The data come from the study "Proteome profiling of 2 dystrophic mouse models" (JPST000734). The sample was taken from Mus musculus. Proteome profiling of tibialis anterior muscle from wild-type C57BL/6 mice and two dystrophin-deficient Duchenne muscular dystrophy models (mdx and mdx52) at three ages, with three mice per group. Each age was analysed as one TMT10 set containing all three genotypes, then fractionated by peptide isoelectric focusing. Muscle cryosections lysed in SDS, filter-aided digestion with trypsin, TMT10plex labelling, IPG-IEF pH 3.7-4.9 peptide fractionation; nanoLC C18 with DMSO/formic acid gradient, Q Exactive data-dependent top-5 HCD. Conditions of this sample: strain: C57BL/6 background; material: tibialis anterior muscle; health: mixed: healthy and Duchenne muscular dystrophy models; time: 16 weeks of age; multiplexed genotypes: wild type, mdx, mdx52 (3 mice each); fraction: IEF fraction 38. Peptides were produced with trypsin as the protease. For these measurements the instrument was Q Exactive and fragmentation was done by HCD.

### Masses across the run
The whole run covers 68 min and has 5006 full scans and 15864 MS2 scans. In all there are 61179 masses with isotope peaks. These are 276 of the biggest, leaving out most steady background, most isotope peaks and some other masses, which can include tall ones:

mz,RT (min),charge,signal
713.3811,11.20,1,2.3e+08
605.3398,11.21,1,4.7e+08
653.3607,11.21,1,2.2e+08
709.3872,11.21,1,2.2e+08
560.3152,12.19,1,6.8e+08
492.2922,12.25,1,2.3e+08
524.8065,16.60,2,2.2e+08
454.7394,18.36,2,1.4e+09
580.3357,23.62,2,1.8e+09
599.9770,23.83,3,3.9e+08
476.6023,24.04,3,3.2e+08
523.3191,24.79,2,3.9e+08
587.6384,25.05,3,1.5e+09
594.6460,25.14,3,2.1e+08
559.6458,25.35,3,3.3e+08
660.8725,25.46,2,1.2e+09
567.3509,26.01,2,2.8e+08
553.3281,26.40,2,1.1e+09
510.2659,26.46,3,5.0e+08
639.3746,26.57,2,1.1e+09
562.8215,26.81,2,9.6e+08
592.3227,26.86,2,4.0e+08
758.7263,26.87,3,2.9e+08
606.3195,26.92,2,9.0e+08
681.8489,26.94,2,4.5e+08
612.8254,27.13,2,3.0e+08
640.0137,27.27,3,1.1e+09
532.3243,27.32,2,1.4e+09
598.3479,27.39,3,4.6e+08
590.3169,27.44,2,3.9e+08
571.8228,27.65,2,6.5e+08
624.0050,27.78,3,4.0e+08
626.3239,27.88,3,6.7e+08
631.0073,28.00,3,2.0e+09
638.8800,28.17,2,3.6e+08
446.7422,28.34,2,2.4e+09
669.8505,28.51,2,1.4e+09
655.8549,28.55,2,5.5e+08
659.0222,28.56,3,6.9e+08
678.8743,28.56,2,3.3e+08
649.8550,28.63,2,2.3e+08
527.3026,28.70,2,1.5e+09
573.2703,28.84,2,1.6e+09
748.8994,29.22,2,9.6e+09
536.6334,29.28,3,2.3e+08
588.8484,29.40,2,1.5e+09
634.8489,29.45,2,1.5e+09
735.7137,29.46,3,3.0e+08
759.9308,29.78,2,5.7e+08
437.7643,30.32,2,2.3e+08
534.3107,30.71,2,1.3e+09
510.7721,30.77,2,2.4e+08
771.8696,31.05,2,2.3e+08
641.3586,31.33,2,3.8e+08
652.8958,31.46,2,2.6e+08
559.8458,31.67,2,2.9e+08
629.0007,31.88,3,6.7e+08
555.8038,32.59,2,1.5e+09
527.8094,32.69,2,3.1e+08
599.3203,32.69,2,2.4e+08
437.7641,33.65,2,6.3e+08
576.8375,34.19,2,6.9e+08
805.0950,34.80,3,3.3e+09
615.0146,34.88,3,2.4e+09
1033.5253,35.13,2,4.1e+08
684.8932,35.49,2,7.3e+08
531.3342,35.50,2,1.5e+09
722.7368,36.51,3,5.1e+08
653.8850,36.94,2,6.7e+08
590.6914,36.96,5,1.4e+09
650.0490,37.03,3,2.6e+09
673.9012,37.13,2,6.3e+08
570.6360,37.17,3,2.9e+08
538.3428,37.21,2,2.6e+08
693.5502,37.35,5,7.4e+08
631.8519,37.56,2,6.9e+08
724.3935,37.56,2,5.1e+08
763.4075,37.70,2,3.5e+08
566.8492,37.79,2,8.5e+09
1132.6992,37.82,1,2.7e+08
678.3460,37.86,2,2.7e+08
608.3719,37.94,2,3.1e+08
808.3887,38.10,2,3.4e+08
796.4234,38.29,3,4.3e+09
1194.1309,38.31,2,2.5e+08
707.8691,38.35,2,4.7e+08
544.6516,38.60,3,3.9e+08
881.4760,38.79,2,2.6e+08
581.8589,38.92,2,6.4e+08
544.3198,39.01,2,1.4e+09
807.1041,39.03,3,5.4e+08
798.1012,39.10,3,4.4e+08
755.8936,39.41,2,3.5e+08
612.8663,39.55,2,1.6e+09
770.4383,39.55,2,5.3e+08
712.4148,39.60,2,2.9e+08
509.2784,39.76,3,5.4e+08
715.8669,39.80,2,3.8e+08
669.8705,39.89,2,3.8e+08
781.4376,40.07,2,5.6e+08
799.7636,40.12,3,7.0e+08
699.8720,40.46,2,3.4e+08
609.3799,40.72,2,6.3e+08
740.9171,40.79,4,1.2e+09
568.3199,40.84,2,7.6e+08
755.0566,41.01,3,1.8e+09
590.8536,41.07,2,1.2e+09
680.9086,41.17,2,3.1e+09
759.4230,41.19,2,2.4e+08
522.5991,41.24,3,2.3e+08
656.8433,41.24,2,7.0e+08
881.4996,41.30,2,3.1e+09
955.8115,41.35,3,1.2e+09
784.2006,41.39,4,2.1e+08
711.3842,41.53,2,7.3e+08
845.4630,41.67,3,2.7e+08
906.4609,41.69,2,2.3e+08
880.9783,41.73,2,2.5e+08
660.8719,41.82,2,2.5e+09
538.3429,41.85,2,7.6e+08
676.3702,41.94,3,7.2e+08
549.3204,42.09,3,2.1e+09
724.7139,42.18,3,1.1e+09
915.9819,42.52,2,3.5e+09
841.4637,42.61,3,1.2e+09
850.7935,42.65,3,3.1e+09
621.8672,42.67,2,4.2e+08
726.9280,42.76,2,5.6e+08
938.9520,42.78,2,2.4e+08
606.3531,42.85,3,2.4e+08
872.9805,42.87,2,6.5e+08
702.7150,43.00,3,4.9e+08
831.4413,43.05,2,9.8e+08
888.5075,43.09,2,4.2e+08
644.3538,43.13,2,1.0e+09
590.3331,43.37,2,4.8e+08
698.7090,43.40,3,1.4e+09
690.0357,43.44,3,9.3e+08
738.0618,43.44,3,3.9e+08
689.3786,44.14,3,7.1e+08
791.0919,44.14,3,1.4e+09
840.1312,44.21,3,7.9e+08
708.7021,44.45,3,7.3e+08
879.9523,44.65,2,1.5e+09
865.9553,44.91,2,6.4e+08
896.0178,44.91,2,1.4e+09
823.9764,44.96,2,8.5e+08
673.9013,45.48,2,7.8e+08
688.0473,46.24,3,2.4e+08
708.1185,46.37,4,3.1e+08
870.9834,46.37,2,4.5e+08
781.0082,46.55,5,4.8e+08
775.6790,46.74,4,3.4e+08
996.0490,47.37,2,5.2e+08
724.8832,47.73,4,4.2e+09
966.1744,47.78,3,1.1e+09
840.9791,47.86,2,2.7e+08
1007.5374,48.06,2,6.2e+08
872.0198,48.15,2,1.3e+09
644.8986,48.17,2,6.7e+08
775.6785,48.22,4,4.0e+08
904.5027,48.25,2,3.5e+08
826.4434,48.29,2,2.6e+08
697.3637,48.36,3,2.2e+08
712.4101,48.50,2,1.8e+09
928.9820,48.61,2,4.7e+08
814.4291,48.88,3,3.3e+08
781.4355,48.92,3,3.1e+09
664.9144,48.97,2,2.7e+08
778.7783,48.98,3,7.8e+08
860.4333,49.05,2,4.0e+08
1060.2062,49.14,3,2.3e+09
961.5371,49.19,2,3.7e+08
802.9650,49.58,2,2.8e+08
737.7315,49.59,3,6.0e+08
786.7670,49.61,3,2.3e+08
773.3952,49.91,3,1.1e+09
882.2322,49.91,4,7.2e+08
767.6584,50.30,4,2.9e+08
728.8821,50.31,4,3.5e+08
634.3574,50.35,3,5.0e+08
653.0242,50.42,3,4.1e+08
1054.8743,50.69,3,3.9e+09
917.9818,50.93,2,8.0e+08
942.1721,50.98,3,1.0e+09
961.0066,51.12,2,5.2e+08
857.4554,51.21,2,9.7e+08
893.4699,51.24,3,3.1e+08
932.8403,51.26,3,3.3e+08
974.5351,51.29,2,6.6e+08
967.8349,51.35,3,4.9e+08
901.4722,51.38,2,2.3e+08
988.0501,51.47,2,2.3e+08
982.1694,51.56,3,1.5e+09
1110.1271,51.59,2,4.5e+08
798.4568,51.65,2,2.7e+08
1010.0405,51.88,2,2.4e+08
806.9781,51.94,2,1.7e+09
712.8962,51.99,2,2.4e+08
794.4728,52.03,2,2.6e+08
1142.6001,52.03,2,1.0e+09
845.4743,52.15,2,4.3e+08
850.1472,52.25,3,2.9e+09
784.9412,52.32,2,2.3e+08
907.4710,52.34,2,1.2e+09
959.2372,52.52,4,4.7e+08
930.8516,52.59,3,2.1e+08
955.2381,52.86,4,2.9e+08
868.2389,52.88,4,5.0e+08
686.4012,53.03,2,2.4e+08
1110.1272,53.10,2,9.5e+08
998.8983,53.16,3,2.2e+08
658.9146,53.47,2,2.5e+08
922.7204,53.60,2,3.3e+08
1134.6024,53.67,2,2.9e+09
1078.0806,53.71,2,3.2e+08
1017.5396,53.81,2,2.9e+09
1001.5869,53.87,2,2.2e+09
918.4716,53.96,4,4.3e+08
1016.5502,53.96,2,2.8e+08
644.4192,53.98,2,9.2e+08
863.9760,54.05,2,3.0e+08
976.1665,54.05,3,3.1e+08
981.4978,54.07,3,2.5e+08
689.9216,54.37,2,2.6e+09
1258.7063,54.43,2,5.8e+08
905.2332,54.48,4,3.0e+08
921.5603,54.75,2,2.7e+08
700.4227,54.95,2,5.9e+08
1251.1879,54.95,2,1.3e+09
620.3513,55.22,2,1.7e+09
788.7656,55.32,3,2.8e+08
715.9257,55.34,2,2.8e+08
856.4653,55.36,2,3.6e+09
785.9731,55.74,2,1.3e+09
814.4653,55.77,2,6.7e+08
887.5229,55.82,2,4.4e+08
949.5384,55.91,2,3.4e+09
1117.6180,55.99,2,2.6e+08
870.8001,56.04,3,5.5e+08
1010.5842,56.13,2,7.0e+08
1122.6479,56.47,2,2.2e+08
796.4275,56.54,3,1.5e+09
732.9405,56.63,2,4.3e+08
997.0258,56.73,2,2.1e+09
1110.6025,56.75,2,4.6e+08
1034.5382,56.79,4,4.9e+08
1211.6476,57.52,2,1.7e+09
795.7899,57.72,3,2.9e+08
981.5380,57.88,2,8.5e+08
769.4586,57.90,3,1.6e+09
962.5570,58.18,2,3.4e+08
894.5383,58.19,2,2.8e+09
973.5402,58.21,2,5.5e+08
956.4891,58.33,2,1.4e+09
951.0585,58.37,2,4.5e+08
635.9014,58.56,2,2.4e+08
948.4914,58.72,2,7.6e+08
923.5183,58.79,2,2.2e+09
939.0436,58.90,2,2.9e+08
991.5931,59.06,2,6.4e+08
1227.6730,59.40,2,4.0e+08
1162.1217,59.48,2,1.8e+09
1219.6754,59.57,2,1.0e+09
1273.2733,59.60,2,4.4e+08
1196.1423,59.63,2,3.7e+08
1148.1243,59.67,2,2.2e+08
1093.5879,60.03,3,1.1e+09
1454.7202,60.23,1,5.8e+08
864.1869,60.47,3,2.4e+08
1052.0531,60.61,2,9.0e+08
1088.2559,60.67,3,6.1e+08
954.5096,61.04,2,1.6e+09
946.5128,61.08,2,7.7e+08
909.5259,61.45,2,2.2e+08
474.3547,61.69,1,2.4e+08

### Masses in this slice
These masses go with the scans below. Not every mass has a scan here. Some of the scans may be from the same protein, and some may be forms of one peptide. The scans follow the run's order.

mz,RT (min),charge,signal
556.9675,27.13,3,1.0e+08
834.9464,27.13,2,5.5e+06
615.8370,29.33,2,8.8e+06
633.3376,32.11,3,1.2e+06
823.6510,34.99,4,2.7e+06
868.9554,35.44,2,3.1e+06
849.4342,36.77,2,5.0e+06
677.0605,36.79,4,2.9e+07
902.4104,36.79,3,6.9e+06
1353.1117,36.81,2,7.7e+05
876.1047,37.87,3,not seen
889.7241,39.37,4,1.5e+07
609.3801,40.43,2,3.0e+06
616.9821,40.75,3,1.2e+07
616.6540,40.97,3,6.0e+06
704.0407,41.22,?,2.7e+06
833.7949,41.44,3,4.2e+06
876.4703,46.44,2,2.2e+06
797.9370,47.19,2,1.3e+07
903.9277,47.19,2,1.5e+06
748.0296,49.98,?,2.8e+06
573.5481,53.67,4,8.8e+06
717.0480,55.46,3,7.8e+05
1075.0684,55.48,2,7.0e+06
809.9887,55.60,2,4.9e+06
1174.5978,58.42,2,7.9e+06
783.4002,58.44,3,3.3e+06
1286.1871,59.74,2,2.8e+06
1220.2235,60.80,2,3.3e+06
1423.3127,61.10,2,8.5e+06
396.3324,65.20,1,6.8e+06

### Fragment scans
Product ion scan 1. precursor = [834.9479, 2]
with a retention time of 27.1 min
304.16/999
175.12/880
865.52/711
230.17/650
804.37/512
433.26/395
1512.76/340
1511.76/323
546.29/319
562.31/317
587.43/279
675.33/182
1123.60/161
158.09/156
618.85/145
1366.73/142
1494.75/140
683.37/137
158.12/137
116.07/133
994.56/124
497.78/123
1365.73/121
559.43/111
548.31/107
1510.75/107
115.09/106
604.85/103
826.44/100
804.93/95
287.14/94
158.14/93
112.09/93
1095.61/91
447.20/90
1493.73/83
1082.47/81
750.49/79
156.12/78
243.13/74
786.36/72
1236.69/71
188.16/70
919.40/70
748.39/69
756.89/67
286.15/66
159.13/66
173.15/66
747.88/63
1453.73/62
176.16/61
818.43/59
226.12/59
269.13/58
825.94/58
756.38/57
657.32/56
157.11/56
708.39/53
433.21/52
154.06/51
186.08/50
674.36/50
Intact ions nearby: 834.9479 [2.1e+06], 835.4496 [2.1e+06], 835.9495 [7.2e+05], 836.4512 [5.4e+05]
ID: [+229.1629]-K[+229.1629]YDEELEER
Chance of being right: 99%
Close rivals: none in contention
Marked peaks:
112.09: immonium R-NH3
157.11: y1-H2O
158.09: y1-NH3
175.12: y1
230.17: tag ion
243.13: internal EL
286.15: y2-H2O
287.14: y2-NH3
304.16: y2
433.21: y3
497.78: b4++
546.29: y4
559.43: a1
562.31: b5++
587.43: b1
618.85: b6++
657.32: y5-H2O
674.36: b7-H2O++
675.33: y5
683.37: b7++
747.88: b8++
748.39: b8++ iso1
750.49: b2
786.36: y6-H2O
804.37: y6
825.94: prec-H2O++
826.44: prec-NH3++
865.52: b3
919.40: y7
994.56: b4
1082.47: y8
1095.61: a5
1123.60: b5
1236.69: b6
1365.73: b7
1366.73: b7 iso1

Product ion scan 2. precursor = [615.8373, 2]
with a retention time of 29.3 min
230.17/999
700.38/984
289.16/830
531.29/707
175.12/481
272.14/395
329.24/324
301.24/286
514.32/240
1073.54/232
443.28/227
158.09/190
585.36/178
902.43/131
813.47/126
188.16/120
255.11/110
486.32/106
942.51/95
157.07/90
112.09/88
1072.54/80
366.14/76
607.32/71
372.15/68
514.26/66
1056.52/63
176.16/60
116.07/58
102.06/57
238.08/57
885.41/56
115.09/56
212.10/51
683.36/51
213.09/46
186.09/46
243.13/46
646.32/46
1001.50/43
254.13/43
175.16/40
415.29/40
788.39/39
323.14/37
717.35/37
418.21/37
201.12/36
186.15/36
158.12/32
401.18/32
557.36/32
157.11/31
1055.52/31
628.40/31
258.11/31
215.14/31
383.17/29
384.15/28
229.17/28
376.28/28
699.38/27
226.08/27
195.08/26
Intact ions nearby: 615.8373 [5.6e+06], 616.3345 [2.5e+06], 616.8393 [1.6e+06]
ID: [+229.1629]-VNAADIENR
Chance of being right: 99%
Close rivals: none in contention
Marked peaks:
102.06: immonium E
112.09: immonium R-NH3
157.11: y1-H2O
158.09: y1-NH3
175.12: y1
186.09: internal NA
215.14: internal IE-CO
230.17: tag ion
243.13: internal IE
258.11: internal AAD
272.14: y2-NH3
289.16: y2
301.24: a1
329.24: b1
372.15: internal NAAD
401.18: y3-NH3
415.29: a2
418.21: y3
443.28: b2
486.32: a3
514.26: y4-NH3
514.32: b3
531.29: y4
557.36: a4
585.36: b4
607.32: prec-NH3++
646.32: y5
683.36: b5-NH3
700.38: b5
717.35: y6
788.39: y7
813.47: b6
885.41: y8-NH3
902.43: y8
942.51: b7

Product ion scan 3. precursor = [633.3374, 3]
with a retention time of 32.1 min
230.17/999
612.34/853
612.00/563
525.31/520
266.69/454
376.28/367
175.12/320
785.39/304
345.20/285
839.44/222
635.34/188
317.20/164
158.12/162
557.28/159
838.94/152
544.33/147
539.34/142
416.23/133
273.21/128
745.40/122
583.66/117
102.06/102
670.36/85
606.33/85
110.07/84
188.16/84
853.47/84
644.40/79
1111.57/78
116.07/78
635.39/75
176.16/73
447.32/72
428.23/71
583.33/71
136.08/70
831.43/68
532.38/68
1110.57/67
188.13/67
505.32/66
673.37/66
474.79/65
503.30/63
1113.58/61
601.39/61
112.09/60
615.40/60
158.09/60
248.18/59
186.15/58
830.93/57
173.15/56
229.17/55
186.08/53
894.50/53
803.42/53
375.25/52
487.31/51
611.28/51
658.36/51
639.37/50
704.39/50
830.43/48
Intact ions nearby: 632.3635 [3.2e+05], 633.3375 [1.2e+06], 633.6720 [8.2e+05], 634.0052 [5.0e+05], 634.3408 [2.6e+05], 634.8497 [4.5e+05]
ID: [+229.1629]-DM[+15.9949]ELDTSSIEK[+229.1629]R
Chance of being right: 99%
Close rivals: none in contention
Marked peaks:
102.06: immonium E
112.09: immonium R-NH3
158.09: y1-NH3
175.12: y1
230.17: tag ion
266.69: y2++
317.20: a1
345.20: b1
428.23: b2-CH4SO
474.79: y6++
525.31: y7++
532.38: y2
557.28: b3-CH4SO
612.00: prec-CH4SO+++
612.34: prec-CH4SO+++ iso1
639.37: y9++
644.40: y3-NH3
670.36: b4-CH4SO
785.39: b5-CH4SO

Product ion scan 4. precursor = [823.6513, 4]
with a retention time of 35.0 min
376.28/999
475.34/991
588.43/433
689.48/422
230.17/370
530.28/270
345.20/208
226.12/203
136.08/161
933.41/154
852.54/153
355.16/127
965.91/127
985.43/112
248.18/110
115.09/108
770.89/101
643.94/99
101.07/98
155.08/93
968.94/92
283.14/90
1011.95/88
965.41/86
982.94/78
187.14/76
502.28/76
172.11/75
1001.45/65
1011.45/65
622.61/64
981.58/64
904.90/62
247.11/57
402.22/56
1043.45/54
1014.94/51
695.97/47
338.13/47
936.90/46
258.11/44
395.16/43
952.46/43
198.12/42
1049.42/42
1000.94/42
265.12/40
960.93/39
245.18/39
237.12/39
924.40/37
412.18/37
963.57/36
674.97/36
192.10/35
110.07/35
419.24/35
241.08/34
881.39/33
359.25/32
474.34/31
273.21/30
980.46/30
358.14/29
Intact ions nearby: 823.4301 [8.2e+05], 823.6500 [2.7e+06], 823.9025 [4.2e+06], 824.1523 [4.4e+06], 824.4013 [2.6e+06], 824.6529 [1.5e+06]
ID: [+229.1629]-DGQPC[+57.0215]M[+15.9949]DHDRQTGEGVGPQEYTLVK[+229.1629]
Chance of being right: 99%
Close rivals: none in contention
Marked peaks:
101.07: immonium Q
110.07: immonium H
136.08: immonium Y
155.08: internal GP
198.12: internal QP-CO
226.12: internal QP
230.17: tag ion
237.12: internal YT-CO
247.11: internal YT-H2O
258.11: internal QE
265.12: internal YT
283.14: internal GQP
345.20: b1
355.16: internal PQE
359.25: y1-NH3
376.28: y1
402.22: b2
412.18: internal GPQE
475.34: y2
502.28: a3
530.28: b3
588.43: y3
643.94: b15+++
689.48: y4
695.97: b17+++
852.54: y5
936.90: b14++
963.57: y6-H2O
965.41: b15++
965.91: b15++ iso1
981.58: y6
985.43: b7-CH4SO
1014.94: b16++
1043.45: b17++
1049.42: b7

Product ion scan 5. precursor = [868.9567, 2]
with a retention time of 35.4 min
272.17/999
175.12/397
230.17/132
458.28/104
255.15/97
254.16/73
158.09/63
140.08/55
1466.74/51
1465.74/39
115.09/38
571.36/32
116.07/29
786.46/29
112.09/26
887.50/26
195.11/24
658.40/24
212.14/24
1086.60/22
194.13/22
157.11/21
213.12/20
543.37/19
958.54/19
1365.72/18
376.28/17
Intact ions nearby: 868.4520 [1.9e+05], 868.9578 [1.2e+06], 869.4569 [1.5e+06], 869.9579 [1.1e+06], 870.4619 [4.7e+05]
ID: [+229.1629]-K[+100.0160]ISQTAQTYDPR
Chance of being right: 90%
Close rivals: none in contention
Marked peaks:
112.09: immonium R-NH3
157.11: y1-H2O
158.09: y1-NH3
175.12: y1
230.17: tag ion
254.16: y2-H2O
255.15: y2-NH3
272.17: y2
458.28: b1
543.37: a2
571.36: b2
658.40: b3
786.46: b4
887.50: b5
958.54: b6
1086.60: b7
1465.74: b10
1466.74: b10 iso1

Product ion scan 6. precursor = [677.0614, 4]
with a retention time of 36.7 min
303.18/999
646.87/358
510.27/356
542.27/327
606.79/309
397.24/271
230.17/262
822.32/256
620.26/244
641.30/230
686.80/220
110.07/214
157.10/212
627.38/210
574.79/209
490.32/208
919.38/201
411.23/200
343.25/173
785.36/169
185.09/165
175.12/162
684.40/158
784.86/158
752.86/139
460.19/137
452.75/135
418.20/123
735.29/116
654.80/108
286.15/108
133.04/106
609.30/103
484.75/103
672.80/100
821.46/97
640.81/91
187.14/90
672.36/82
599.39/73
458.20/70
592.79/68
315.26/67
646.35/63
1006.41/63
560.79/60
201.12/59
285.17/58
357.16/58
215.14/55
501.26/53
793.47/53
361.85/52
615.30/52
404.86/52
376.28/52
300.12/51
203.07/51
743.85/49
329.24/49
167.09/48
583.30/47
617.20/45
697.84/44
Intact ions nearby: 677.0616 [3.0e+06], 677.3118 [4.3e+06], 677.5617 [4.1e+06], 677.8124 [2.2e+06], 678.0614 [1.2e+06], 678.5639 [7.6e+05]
ID: [+229.1629]-LFHGHM[+15.9949]DEC[+57.0215]LTISPSDSDDQR
Chance of being right: 99%
Close rivals: none in contention
Marked peaks:
110.07: immonium H
133.04: immonium C(cam)
157.10: internal SP-CO
175.12: y1
185.09: internal SP
187.14: internal LT-CO
201.12: internal IS
203.07: internal SD
215.14: internal LT
230.17: tag ion
285.17: y2-H2O
286.15: y2-NH3
300.12: internal PSD
303.18: y2
315.26: a1
343.25: b1
361.85: b7+++
404.86: b8+++
411.23: b5++
418.20: y3
458.20: b9+++
460.19: y8++
484.75: b6++
490.32: b2
542.27: b7++
599.39: a3
606.79: b8++
617.20: internal PSDSDD
620.26: y5
627.38: b3
672.80: prec-NH3++++
684.40: b4
686.80: b9++
735.29: y6
784.86: b11-H2O++
785.36: b11-H2O++ iso1
793.47: a5
821.46: b5
822.32: y7
919.38: y8
1006.41: y9

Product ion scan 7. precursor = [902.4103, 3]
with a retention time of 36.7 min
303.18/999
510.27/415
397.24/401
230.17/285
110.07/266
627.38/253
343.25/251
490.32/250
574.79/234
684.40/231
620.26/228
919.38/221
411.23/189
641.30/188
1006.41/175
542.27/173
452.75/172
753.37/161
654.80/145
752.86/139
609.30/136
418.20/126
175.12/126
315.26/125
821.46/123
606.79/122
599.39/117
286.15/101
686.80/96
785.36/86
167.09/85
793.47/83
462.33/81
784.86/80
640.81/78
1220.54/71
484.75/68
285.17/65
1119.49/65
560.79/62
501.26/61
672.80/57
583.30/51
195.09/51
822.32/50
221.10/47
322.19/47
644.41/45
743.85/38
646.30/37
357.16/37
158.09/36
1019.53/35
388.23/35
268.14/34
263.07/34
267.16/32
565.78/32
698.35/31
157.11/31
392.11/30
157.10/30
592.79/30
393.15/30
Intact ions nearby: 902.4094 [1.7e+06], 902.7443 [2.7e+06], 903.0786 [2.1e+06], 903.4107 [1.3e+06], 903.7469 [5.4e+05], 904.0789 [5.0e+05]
The same neutral mass as scan 6, in a different charge state and at about the same time. Recurring here: that scan's b9++, y1, y2, y3, y5, y7, y8 and y9.
ID: [+229.1629]-LFHGHM[+15.9949]DEC[+57.0215]LTISPSDSDDQR
Chance of being right: 99%
Close rivals: none in contention
Marked peaks:
110.07: immonium H
157.11: y1-H2O
158.09: y1-NH3
167.09: internal HG-CO
175.12: y1
195.09: internal HG
230.17: tag ion
263.07: internal M[+15.9949]D
285.17: y2-H2O
286.15: y2-NH3
303.18: y2
315.26: a1
343.25: b1
392.11: internal M[+15.9949]DE
411.23: b5++
418.20: y3
462.33: a2
484.75: b6++
490.32: b2
542.27: b7++
599.39: a3
606.79: b8++
620.26: y5
627.38: b3
684.40: b4
686.80: b9++
784.86: b11-H2O++
785.36: b11-H2O++ iso1
793.47: a5
821.46: b5
822.32: y7
919.38: y8
1006.41: y9
1019.53: b7-CH4SO
1119.49: y10
1220.54: y11

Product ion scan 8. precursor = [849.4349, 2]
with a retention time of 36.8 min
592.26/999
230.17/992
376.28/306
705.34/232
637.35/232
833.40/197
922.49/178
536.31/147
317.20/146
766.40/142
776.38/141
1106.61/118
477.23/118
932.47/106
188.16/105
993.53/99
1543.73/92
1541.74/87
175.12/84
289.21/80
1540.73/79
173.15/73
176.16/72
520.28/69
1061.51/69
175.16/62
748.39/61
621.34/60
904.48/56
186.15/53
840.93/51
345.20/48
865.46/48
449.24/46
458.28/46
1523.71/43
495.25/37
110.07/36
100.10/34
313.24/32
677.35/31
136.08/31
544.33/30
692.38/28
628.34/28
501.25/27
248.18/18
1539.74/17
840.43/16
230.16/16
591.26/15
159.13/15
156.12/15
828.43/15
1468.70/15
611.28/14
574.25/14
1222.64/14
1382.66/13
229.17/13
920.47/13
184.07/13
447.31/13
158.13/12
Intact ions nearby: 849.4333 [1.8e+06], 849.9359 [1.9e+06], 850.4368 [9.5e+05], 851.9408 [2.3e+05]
ID: [+229.1629]-SC[+57.0215]DLAGVETC[+57.0215]K[+229.1629]
Chance of being right: 99%
Close rivals: none in contention
Marked peaks:
230.17: tag ion
289.21: a1
317.20: b1
376.28: y1
449.24: a2
477.23: b2
536.31: y2
574.25: b3-H2O
592.26: b3
637.35: y3
677.35: a4
705.34: b4
748.39: y4-H2O
766.40: y4
776.38: b5
833.40: b6
840.43: prec-H2O++
840.93: prec-NH3++
865.46: y5
904.48: y6-H2O
922.49: y6
932.47: b7
993.53: y7
1061.51: b8
1106.61: y8

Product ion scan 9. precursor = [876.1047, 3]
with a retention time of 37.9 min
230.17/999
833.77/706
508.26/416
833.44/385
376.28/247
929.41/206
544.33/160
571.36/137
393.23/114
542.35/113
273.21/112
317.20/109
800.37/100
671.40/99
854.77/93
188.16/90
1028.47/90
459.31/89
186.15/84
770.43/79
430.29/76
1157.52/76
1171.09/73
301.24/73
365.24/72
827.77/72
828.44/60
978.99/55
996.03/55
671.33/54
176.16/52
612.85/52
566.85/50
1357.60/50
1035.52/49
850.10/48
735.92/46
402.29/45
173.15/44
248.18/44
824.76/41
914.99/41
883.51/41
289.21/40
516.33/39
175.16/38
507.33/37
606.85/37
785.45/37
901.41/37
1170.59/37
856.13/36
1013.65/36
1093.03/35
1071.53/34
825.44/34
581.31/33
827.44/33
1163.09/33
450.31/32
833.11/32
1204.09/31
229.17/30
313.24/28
ID: [+229.1629]-YDYEEVEAEGANK[+229.1629]M[+15.9949]M[+15.9949]K[+229.1629]
Chance of being right: 99%
Close rivals: none in contention
Marked peaks:
230.17: tag ion
365.24: a1
376.28: y1
393.23: b1
459.31: y2-CH4SO
508.26: b2
606.85: y6++
671.33: b3
800.37: b4
854.77: prec-CH4SO+++
901.41: a5
929.41: b5
978.99: b13++
1028.47: b6
1157.52: b7
1357.60: b9

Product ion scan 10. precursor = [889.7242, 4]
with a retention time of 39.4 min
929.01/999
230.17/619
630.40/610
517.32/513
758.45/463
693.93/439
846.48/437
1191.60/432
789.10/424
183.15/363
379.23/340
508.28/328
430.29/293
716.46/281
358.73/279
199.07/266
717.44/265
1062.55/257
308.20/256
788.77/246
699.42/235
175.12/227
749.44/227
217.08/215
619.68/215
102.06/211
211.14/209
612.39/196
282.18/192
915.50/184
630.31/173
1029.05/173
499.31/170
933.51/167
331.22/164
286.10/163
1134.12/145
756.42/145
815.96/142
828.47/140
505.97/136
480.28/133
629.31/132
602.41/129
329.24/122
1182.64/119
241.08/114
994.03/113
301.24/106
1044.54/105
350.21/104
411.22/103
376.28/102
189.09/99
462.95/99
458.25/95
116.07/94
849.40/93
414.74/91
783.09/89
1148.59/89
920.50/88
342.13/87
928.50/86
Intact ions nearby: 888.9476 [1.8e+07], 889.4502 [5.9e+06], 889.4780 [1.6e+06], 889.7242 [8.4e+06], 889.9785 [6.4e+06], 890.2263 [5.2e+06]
ID: [+229.1629]-TVSISESEEPPLAEPEDEPSK[+229.1629]EPSK[+229.1629]R at M+1
Chance of being right: 99%
Close rivals: none in contention
Marked peaks:
102.06: immonium E
175.12: y1
183.15: internal PL-CO
189.09: internal SE-CO
199.07: internal SE-H2O
211.14: internal PL
217.08: internal SE
230.17: tag ion
282.18: internal PLA
308.20: internal PPL
331.22: b1
342.13: internal PED
358.73: y4++
379.23: internal PPLA
411.22: internal PLAE
430.29: b2
462.95: y8+++
499.31: b3-H2O
505.97: y9+++
508.28: internal PPLAE
517.32: b3
602.41: a4
612.39: b4-H2O
619.68: y12+++
630.40: b4
693.93: y8++
699.42: b5-H2O
716.46: y4
717.44: b5
749.44: y9-H2O++
756.42: y16+++
758.45: y9++
788.77: y17+++
789.10: y17+++ iso1
815.96: y10++
828.47: b6-H2O
846.48: b6
915.50: b7-H2O
920.50: y12-NH3++
929.01: y12++
933.51: b7
1029.05: y14++
1044.54: b8-H2O
1062.55: b8
1134.12: y16++
1182.64: y17++
1191.60: b9

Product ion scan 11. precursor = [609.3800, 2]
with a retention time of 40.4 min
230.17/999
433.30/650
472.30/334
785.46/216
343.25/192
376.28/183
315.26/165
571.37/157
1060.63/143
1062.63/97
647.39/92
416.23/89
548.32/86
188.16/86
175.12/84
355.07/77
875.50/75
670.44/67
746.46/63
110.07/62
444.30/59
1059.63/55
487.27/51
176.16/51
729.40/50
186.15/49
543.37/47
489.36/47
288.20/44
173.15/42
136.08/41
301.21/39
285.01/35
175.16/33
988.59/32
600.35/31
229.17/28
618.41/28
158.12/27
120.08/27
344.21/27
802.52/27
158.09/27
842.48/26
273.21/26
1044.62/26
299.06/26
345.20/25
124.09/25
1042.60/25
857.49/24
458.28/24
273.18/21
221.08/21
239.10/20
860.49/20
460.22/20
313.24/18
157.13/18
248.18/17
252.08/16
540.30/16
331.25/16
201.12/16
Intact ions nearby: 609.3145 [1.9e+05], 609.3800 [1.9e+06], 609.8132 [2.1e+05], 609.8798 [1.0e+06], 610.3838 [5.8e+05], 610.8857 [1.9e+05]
ID: [+229.1629]-IEVVDGK[+229.1629]
Chance of being right: 99%
Close rivals: none in contention
Marked peaks:
230.17: tag ion
315.26: a1
343.25: b1
376.28: y1
433.30: y2
444.30: a2
472.30: b2
543.37: a3
548.32: y3
571.37: b3
647.39: y4
670.44: b4
746.46: y5
785.46: b5
842.48: b6
857.49: y6-H2O
875.50: y6

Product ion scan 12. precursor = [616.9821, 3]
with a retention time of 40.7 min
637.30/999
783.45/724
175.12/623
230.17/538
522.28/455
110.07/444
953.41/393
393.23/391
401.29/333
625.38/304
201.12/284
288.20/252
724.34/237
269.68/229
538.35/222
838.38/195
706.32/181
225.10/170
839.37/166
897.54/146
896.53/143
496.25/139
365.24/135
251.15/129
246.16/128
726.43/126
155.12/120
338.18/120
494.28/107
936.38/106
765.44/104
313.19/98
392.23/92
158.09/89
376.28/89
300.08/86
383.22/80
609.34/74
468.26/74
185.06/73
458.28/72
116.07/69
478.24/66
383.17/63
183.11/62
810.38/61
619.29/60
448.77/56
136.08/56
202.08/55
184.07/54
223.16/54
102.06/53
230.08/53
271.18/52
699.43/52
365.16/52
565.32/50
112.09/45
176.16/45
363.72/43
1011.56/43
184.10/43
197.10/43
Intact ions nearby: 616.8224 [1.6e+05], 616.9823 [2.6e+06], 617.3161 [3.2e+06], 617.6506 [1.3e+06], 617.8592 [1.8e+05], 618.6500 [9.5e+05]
ID: [+229.1629]-YEDSNN[+0.9840]LGTSHLLR
Chance of being right: 98%
Close rivals: none in contention
Marked peaks:
102.06: immonium E
110.07: immonium H
112.09: immonium R-NH3
136.08: immonium Y
158.09: y1-NH3
175.12: y1
184.07: internal SN-H2O
197.10: internal SH-CO
202.08: internal SN
223.16: internal HL-CO
225.10: internal SH
230.08: internal NN[+0.9840]
230.17: tag ion
251.15: internal HL
269.68: y4++
271.18: y2-NH3
288.20: y2
313.19: y5++
338.18: internal SHL
363.72: y6++
365.24: a1
383.17: internal GTSH
383.22: y7-H2O++
392.23: y7++
393.23: b1
401.29: y3
448.77: y8++
494.28: a2
522.28: b2
538.35: y4
619.29: b3-H2O
625.38: y5
637.30: b3
706.32: b4-H2O
724.34: b4
726.43: y6
765.44: y7-H2O
783.45: y7
810.38: a5
838.38: b5
896.53: y8
897.54: y8 iso1
936.38: b6-NH3
953.41: b6
1011.56: y9

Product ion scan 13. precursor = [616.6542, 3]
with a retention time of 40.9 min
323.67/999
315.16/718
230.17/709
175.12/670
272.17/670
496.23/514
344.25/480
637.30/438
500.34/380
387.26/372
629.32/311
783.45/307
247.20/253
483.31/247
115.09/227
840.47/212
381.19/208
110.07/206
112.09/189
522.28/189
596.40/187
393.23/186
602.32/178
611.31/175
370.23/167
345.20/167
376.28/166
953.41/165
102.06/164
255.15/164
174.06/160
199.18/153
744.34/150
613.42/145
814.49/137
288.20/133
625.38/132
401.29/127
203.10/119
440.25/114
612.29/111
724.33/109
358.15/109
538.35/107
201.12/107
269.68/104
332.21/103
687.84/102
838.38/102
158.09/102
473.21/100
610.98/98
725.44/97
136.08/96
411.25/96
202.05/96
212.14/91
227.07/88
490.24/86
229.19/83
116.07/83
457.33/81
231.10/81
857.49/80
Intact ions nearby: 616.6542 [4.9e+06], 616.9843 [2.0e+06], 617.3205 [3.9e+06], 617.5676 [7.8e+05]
Relative to scan 12, this peptide measures about 0.98 Da lighter. Shared peaks include that scan's b5, y1, y2, y3, y4, y4++, y5 and y7.
ID: [+229.1629]-YEDSNNLGTSHLLR
Chance of being right: 99%
Close rivals: none in contention
Marked peaks:
102.06: immonium E
110.07: immonium H
112.09: immonium R-NH3
136.08: immonium Y
158.09: y1-NH3
175.12: y1
230.17: tag ion
269.68: y4++
288.20: y2
393.23: b1
401.29: y3
522.28: b2
538.35: y4
610.98: prec-NH3+++
611.31: prec-NH3+++ iso1
625.38: y5
637.30: b3
724.33: b4
783.45: y7
838.38: b5

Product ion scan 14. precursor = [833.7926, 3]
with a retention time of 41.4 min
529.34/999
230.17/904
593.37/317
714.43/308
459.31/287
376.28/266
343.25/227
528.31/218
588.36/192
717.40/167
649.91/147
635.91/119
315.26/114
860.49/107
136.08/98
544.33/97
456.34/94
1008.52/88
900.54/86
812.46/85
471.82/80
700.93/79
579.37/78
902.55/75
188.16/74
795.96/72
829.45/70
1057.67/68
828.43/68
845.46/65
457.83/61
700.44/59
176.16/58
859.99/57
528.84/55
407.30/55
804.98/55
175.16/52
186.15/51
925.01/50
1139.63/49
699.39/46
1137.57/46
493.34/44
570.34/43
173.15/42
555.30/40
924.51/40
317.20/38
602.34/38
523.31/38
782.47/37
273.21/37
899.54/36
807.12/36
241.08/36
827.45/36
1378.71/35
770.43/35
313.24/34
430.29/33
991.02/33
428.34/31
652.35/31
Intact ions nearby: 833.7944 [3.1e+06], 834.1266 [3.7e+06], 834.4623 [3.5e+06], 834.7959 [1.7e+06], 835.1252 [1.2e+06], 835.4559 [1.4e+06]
ID: [+229.1629]-LIK[+229.1629]EDQLEYQEEM[+15.9949]K[+229.1629]
Chance of being right: 99%
Close rivals: none in contention
Marked peaks:
136.08: immonium Y
230.17: tag ion
315.26: a1
343.25: b1
376.28: y1
407.30: b3++
428.34: a2
456.34: b2
459.31: y2-CH4SO
471.82: b4++
523.31: y2
529.34: b5++
588.36: y3-CH4SO
593.37: b6++
602.34: internal K[+229.1629]ED
649.91: b7++
652.35: y3
714.43: b8++
717.40: y4-CH4SO
795.96: b9++
812.46: prec-CH4SO+++
845.46: y5-CH4SO
859.99: b10++
860.49: b10++ iso1
924.51: b11++
925.01: b11++ iso1
1008.52: y6-CH4SO
1057.67: b5
1137.57: y7-CH4SO
1378.71: y9-CH4SO

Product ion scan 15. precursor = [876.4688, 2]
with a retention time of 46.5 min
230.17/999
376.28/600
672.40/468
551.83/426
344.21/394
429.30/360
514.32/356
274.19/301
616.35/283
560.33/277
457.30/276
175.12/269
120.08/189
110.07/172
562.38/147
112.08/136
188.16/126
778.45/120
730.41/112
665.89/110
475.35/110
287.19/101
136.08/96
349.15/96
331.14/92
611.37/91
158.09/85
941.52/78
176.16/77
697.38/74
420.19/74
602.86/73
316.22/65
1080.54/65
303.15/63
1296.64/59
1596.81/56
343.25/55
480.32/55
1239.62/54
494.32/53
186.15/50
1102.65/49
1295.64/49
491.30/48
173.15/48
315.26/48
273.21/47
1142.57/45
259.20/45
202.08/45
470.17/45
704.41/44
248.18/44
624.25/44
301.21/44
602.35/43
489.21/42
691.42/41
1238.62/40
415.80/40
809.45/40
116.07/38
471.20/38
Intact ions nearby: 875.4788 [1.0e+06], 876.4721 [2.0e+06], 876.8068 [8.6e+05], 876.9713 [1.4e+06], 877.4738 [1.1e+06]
ID: [+229.1629]-GGIGPPPC[+57.0215]DGVLEVR
Chance of being right: 99%
Close rivals: none in contention
Marked peaks:
158.09: y1-NH3
175.12: y1
230.17: tag ion
259.20: a1
274.19: y2
287.19: b1
316.22: a2
344.21: b2
429.30: a3
457.30: b3
470.17: internal PPC[+57.0215]D
514.32: b4
611.37: b5
624.25: internal PPPC[+57.0215]DG
672.40: y6
1080.54: b9
1238.62: y11
1239.62: y11 iso1
1295.64: y12
1296.64: y12 iso1

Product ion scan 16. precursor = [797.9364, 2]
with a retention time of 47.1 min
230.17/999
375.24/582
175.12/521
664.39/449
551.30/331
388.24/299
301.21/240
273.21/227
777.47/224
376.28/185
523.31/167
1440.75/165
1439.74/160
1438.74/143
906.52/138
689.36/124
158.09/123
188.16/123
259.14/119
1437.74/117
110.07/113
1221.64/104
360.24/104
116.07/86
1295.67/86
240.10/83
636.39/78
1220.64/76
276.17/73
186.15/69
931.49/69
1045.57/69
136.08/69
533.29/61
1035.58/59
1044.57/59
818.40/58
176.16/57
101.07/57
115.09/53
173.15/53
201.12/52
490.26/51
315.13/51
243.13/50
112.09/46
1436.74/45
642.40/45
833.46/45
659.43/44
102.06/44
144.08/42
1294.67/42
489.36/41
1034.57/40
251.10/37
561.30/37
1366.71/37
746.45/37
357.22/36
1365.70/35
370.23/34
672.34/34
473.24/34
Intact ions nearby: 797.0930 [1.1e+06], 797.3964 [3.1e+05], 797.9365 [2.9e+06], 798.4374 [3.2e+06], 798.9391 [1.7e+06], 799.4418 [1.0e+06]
ID: [+229.1629]-ASYLLEQADVTR
Chance of being right: 99%
Close rivals: none in contention
Marked peaks:
101.07: immonium Q
102.06: immonium E
112.09: immonium R-NH3
136.08: immonium Y
158.09: y1-NH3
175.12: y1
201.12: internal VT
230.17: tag ion
243.13: internal LE
251.10: internal SY
259.14: y2-NH3
273.21: a1
276.17: y2
301.21: b1
315.13: internal QAD
357.22: y3-H2O
360.24: a2
370.23: b2-H2O
375.24: y3
388.24: b2
473.24: y4-NH3
490.26: y4
523.31: a3
533.29: b3-H2O
551.30: b3
561.30: y5
636.39: a4
664.39: b4
672.34: y6-NH3
689.36: y6
777.47: b5
818.40: y7
906.52: b6
931.49: y8
1034.57: b7
1044.57: y9
1045.57: y9 iso1
1220.64: b9
1221.64: b9 iso1
1294.67: y11

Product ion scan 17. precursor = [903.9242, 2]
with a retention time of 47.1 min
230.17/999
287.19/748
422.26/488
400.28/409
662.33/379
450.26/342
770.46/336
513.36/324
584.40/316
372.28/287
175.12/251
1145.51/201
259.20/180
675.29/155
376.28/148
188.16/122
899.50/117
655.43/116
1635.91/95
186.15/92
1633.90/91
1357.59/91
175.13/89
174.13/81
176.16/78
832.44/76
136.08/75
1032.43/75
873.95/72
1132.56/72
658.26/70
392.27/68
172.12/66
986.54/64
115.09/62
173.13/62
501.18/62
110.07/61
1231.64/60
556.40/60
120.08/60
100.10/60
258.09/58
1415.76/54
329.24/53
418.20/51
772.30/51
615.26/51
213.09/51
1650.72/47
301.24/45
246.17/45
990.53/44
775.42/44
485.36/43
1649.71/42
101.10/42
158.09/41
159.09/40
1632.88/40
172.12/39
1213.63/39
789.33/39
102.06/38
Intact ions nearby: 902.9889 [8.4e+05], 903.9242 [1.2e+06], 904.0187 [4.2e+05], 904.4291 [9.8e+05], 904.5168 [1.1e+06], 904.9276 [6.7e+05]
ID: [+229.1629]-GYPDIGWNPC[+57.0215]GGER
Chance of being right: 99%
Close rivals: none in contention
Marked peaks:
102.06: immonium E
136.08: immonium Y
158.09: y1-NH3
159.09: immonium W
175.12: y1
213.09: internal PD
230.17: tag ion
258.09: internal PC[+57.0215]
259.20: a1
287.19: b1
418.20: y4
422.26: a2
450.26: b2
501.18: internal PC[+57.0215]GGE
658.26: y6-NH3
662.33: b4
675.29: y6
772.30: y7-NH3
775.42: b5
789.33: y7
832.44: b6
1032.43: y9
1132.56: b8
1145.51: y10
1357.59: y12

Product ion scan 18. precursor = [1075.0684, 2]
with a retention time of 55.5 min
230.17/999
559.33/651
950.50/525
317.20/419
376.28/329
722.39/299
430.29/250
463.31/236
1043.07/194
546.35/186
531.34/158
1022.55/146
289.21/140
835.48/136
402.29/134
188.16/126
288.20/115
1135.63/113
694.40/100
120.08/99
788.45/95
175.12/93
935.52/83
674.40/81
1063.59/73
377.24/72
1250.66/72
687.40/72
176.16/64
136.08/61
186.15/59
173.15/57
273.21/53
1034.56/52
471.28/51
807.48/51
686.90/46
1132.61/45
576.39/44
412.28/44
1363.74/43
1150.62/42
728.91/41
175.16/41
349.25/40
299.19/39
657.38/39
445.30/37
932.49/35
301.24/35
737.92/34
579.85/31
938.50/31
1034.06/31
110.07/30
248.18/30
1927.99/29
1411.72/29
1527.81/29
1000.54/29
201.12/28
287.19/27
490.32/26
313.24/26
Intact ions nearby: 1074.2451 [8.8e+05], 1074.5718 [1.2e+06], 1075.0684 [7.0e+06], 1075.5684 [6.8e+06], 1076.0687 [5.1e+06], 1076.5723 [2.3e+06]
ID: [+229.1629]-SLEYLDLSFNQM[+15.9949]SK[+229.1629]
Chance of being right: 99%
Close rivals: none in contention
Marked peaks:
120.08: immonium F
136.08: immonium Y
201.12: internal LS
230.17: tag ion
289.21: a1
317.20: b1
376.28: y1
402.29: a2
412.28: b2-H2O
430.29: b2
445.30: y2-H2O
463.31: y2
531.34: a3
546.35: y3-CH4SO
559.33: b3
674.40: y4-CH4SO
694.40: a4
722.39: b4
788.45: y5-CH4SO
807.48: a5
835.48: b5
932.49: b6-H2O
935.52: y6-CH4SO
950.50: b6
1022.55: y7-CH4SO
1043.07: prec-CH4SO++
1063.59: b7
1132.61: b8-H2O
1135.63: y8-CH4SO
1150.62: b8
1250.66: y9-CH4SO
1363.74: y10-CH4SO
1411.72: b10

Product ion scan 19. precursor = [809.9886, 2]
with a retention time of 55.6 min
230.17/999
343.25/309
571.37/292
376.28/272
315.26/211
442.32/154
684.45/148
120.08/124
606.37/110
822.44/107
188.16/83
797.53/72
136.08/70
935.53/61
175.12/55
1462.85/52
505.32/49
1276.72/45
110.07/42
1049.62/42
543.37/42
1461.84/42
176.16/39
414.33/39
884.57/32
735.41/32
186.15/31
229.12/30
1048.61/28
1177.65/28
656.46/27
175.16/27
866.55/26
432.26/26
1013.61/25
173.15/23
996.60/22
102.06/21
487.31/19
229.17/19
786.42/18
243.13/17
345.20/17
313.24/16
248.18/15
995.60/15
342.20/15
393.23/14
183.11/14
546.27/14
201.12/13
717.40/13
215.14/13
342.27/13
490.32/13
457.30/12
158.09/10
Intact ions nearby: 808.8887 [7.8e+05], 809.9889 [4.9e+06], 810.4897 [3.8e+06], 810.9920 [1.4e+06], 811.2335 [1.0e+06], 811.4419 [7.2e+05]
ID: [+229.1629]-IVELLSETEK[+229.1629]
Chance of being right: 99%
Close rivals: none in contention
Marked peaks:
102.06: immonium E
183.11: internal LS-H2O
201.12: internal LS
215.14: internal EL-CO
229.12: internal VE
230.17: tag ion
243.13: internal EL
315.26: a1
342.20: internal VEL
343.25: b1
376.28: y1
414.33: a2
442.32: b2
487.31: y2-H2O
505.32: y2
543.37: a3
571.37: b3
606.37: y3
656.46: a4
684.45: b4
717.40: y4-H2O
735.41: y4
797.53: b5
822.44: y5
866.55: b6-H2O
884.57: b6
935.53: y6
995.60: b7-H2O
1013.61: b7
1048.61: y7
1177.65: y8
1276.72: y9

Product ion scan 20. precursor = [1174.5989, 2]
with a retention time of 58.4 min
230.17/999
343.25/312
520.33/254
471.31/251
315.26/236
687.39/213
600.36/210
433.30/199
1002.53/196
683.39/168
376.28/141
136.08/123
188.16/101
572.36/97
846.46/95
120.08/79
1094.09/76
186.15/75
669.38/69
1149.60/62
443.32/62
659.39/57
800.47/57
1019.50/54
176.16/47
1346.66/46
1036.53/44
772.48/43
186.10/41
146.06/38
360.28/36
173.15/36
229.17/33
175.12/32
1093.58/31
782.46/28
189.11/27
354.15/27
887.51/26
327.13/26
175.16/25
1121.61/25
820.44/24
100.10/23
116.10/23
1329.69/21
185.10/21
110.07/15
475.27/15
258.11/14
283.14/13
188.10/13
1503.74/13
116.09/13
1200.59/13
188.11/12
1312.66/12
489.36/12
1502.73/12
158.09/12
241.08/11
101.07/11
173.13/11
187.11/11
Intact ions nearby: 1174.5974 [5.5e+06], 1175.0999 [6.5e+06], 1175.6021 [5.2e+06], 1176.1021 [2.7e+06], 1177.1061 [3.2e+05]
ID: [+229.1629]-LQESISDFYW[+3.9949]YYSGK[+229.1629]
Chance of being right: 90%
Close rivals: none in contention
Marked peaks:
101.07: immonium Q
120.08: immonium F
136.08: immonium Y
230.17: tag ion
258.11: internal QE
315.26: a1
343.25: b1
354.15: internal YW[+3.9949]
376.28: y1
433.30: y2
443.32: a2
471.31: b2
520.33: y3
572.36: a3
600.36: b3
659.39: a4
669.38: b4-H2O
683.39: y4
687.39: b4
772.48: a5
782.46: b5-H2O
800.47: b5
846.46: y5
887.51: b6
1002.53: b7
1019.50: y6-NH3
1036.53: y6
1121.61: a8
1149.60: b8
1312.66: b9
1346.66: y8
1502.73: b10
1503.74: b10 iso1

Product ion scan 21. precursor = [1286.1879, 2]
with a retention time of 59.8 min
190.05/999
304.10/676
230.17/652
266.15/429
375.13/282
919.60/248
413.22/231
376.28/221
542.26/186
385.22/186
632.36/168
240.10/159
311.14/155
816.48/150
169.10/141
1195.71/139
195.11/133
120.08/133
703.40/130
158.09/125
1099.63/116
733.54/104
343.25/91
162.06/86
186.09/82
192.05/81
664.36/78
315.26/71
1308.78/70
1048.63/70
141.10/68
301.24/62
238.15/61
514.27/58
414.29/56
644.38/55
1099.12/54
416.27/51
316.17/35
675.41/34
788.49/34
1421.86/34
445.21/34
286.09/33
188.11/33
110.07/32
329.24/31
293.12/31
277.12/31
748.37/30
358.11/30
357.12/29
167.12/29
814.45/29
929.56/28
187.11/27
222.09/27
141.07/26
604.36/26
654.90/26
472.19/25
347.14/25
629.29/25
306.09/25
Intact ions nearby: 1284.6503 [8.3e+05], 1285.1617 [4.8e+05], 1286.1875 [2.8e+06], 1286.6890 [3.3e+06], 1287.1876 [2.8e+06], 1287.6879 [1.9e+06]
ID: [+42.0106]-M[+15.9949]NAPPAFESFLLFEGEK[+229.1629]K[+229.1629]
Chance of being right: 99%
Close rivals: none in contention
Marked peaks:
120.08: immonium F
141.10: internal AP-CO
158.09: internal NA-CO
162.06: a1
167.12: internal PP-CO
169.10: internal AP
186.09: internal NA
190.05: b1
195.11: internal PP
230.17: tag ion
240.10: b2-CH4SO
266.15: internal APP
277.12: internal FE
286.09: b2-H2O
304.10: b2
311.14: b3-CH4SO
316.17: internal PAF
347.14: a3
357.12: b3-H2O
358.11: b3-NH3
375.13: b3
376.28: y1
413.22: internal PPAF
445.21: internal PAFE
472.19: b4
542.26: internal PPAFE
629.29: internal PPAFES
733.54: y2
919.60: y4
1048.63: y5
1099.12: y15++
1099.63: y15++ iso1
1195.71: y6
1308.78: y7

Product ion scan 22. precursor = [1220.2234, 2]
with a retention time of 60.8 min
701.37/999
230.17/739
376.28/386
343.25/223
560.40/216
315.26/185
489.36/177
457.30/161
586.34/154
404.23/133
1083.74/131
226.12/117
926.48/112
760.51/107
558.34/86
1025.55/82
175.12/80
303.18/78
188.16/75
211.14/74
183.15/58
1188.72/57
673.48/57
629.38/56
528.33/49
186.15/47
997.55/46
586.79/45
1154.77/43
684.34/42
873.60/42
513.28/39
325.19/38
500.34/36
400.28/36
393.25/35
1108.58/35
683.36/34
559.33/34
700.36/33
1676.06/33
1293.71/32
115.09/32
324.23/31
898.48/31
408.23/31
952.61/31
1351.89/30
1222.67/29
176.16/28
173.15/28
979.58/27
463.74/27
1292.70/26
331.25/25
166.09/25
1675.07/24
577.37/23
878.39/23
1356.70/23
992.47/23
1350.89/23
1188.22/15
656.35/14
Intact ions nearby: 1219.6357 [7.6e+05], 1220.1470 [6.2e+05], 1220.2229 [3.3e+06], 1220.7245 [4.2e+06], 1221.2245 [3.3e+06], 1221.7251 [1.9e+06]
ID: [+229.1629]-INQ[+0.9840]DPQVM[+15.9949]LAPLISIALK[+229.1629]
Chance of being right: 95%
Close rivals: none in contention
Marked peaks:
183.15: internal PL-CO
211.14: internal PL
226.12: internal PQ
230.17: tag ion
315.26: a1
324.23: internal PLI
325.19: internal PQV
343.25: b1
376.28: y1
457.30: b2
489.36: y2
558.34: a3
560.40: y3
586.34: b3
656.35: internal PQVM[+15.9949]LA
673.48: y4
683.36: b4-H2O
684.34: b4-NH3
701.37: b4
760.51: y5
873.60: y6
898.48: a6
926.48: b6
997.55: a7
1025.55: b7
1083.74: y8
1108.58: b8-CH4SO
1154.77: y9
1188.22: prec-CH4SO++
1292.70: b10-CH4SO
1293.71: b10-CH4SO iso1
1350.89: y11-CH4SO
1351.89: y11-CH4SO iso1
1356.70: b10
1675.07: y14-CH4SO
1676.06: y14-CH4SO iso1

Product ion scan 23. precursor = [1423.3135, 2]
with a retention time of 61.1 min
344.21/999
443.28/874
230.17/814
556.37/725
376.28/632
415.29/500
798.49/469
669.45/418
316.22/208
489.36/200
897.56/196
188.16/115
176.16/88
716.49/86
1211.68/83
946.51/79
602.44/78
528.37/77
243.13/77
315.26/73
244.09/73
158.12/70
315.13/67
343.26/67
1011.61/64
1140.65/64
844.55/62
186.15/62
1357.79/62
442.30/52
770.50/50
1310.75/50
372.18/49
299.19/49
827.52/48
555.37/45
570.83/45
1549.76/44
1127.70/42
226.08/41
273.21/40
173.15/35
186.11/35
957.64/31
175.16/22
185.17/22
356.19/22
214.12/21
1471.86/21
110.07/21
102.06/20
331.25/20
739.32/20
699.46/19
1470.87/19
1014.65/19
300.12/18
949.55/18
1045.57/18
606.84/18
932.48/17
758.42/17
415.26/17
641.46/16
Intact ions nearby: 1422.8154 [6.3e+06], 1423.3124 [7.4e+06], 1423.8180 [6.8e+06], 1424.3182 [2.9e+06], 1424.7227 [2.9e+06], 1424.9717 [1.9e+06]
ID: [+229.1629]-NVILEVNEAVLTESM[+15.9949]IQNLIK[+229.1629] at M+1
Chance of being right: 99%
Close rivals: none in contention
Marked peaks:
102.06: immonium E
214.12: internal VN
226.08: internal NE-H2O
230.17: tag ion
243.13: internal LE
244.09: internal NE
315.13: internal NEA
316.22: a1
344.21: b1
356.19: internal IQN
376.28: y1
415.29: a2
443.28: b2
489.36: y2
528.37: a3
556.37: b3
602.44: y3
641.46: a4
669.45: b4
699.46: y4-NH3
716.49: y4
770.50: a5
798.49: b5
827.52: y5-NH3
844.55: y5
897.56: b6
957.64: y6
1011.61: b7
1127.70: y8-CH4SO
1140.65: b8
1211.68: b9
1310.75: b10
1357.79: y10-CH4SO
1470.87: y11-CH4SO
1471.86: y11-CH4SO iso1

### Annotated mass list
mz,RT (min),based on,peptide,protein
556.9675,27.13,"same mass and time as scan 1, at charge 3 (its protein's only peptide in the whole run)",[+229.1629]-K[+229.1629]YDEELEER,Tagln (rests on one peptide)
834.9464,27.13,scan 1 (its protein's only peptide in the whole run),[+229.1629]-K[+229.1629]YDEELEER,Tagln (rests on one peptide)
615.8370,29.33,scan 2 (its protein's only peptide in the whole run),[+229.1629]-VNAADIENR,Ptpn6 (rests on one peptide)
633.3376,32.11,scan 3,[+229.1629]-DM[+15.9949]ELDTSSIEK[+229.1629]R,Ryr1
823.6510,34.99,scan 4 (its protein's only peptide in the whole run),[+229.1629]-DGQPC[+57.0215]M[+15.9949]DHDRQTGEGVGPQEYTLVK[+229.1629],Lars1 (rests on one peptide)
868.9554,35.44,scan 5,[+229.1629]-K[+100.0160]ISQTAQTYDPR,Ryr1
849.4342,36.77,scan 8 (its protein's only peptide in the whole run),[+229.1629]-SC[+57.0215]DLAGVETC[+57.0215]K[+229.1629],Lcmt1 (rests on one peptide)
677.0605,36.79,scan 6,[+229.1629]-LFHGHM[+15.9949]DEC[+57.0215]LTISPSDSDDQR,Ryr1
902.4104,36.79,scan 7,[+229.1629]-LFHGHM[+15.9949]DEC[+57.0215]LTISPSDSDDQR,Ryr1
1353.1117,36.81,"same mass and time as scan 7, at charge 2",[+229.1629]-LFHGHM[+15.9949]DEC[+57.0215]LTISPSDSDDQR,Ryr1
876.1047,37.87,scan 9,[+229.1629]-YDYEEVEAEGANK[+229.1629]M[+15.9949]M[+15.9949]K[+229.1629],Pgm1
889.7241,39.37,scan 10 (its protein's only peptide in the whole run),[+229.1629]-TVSISESEEPPLAEPEDEPSK[+229.1629]EPSK[+229.1629]R at M+1,Ccpg1 (rests on one peptide)
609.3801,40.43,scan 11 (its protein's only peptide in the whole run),[+229.1629]-IEVVDGK[+229.1629],Gtf2e2 (rests on one peptide)
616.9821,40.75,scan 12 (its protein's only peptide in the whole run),[+229.1629]-YEDSNN[+0.9840]LGTSHLLR,Uqcrc2 (rests on one peptide)
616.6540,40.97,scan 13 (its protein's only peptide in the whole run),[+229.1629]-YEDSNNLGTSHLLR,Uqcrc2 (rests on one peptide)
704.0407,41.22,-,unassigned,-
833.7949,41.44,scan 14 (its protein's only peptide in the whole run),[+229.1629]-LIK[+229.1629]EDQLEYQEEM[+15.9949]K[+229.1629],Dock9 (rests on one peptide)
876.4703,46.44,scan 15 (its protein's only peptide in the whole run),[+229.1629]-GGIGPPPC[+57.0215]DGVLEVR,Ralbp1 (rests on one peptide)
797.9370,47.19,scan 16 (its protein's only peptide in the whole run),[+229.1629]-ASYLLEQADVTR,Lrrc14b (rests on one peptide)
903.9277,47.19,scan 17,[+229.1629]-GYPDIGWNPC[+57.0215]GGER,Ryr1
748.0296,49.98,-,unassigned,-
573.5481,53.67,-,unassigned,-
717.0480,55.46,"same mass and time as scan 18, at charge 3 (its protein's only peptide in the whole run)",[+229.1629]-SLEYLDLSFNQM[+15.9949]SK[+229.1629],Lum (rests on one peptide)
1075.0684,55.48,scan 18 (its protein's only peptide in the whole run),[+229.1629]-SLEYLDLSFNQM[+15.9949]SK[+229.1629],Lum (rests on one peptide)
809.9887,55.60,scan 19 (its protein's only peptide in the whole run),[+229.1629]-IVELLSETEK[+229.1629],Akap9 (rests on one peptide)
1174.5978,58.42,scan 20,[+229.1629]-LQESISDFYW[+3.9949]YYSGK[+229.1629],Ryr1 (or a close relative)
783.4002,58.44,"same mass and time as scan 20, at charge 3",[+229.1629]-LQESISDFYW[+3.9949]YYSGK[+229.1629],Ryr1 (or a close relative)
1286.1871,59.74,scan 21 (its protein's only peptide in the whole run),[+42.0106]-M[+15.9949]NAPPAFESFLLFEGEK[+229.1629]K[+229.1629],Polr2j (rests on one peptide)
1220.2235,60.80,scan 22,[+229.1629]-INQ[+0.9840]DPQVM[+15.9949]LAPLISIALK[+229.1629],Pgm1
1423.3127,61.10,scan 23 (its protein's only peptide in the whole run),[+229.1629]-NVILEVNEAVLTESM[+15.9949]IQNLIK[+229.1629] at M+1,Diaph1 (rests on one peptide)
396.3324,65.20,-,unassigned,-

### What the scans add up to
- Scans 3, 5, 6, 7, 17 and 20: 5 peptides of Ryanodine receptor 1 (Ryr1, E9PZQ0). These scans cover residues 223-243, 2318-2331, 2842-2853, 2944-2955 and 3929-3943 of its 5035 residues. 1 of the peptides could also come from a close relative.
- Scans 9 and 22: 2 peptides of Phosphoglucomutase-1 (Pgm1, Q9D0F9). These scans cover residues 428-443 and 528-545 of its 562 residues.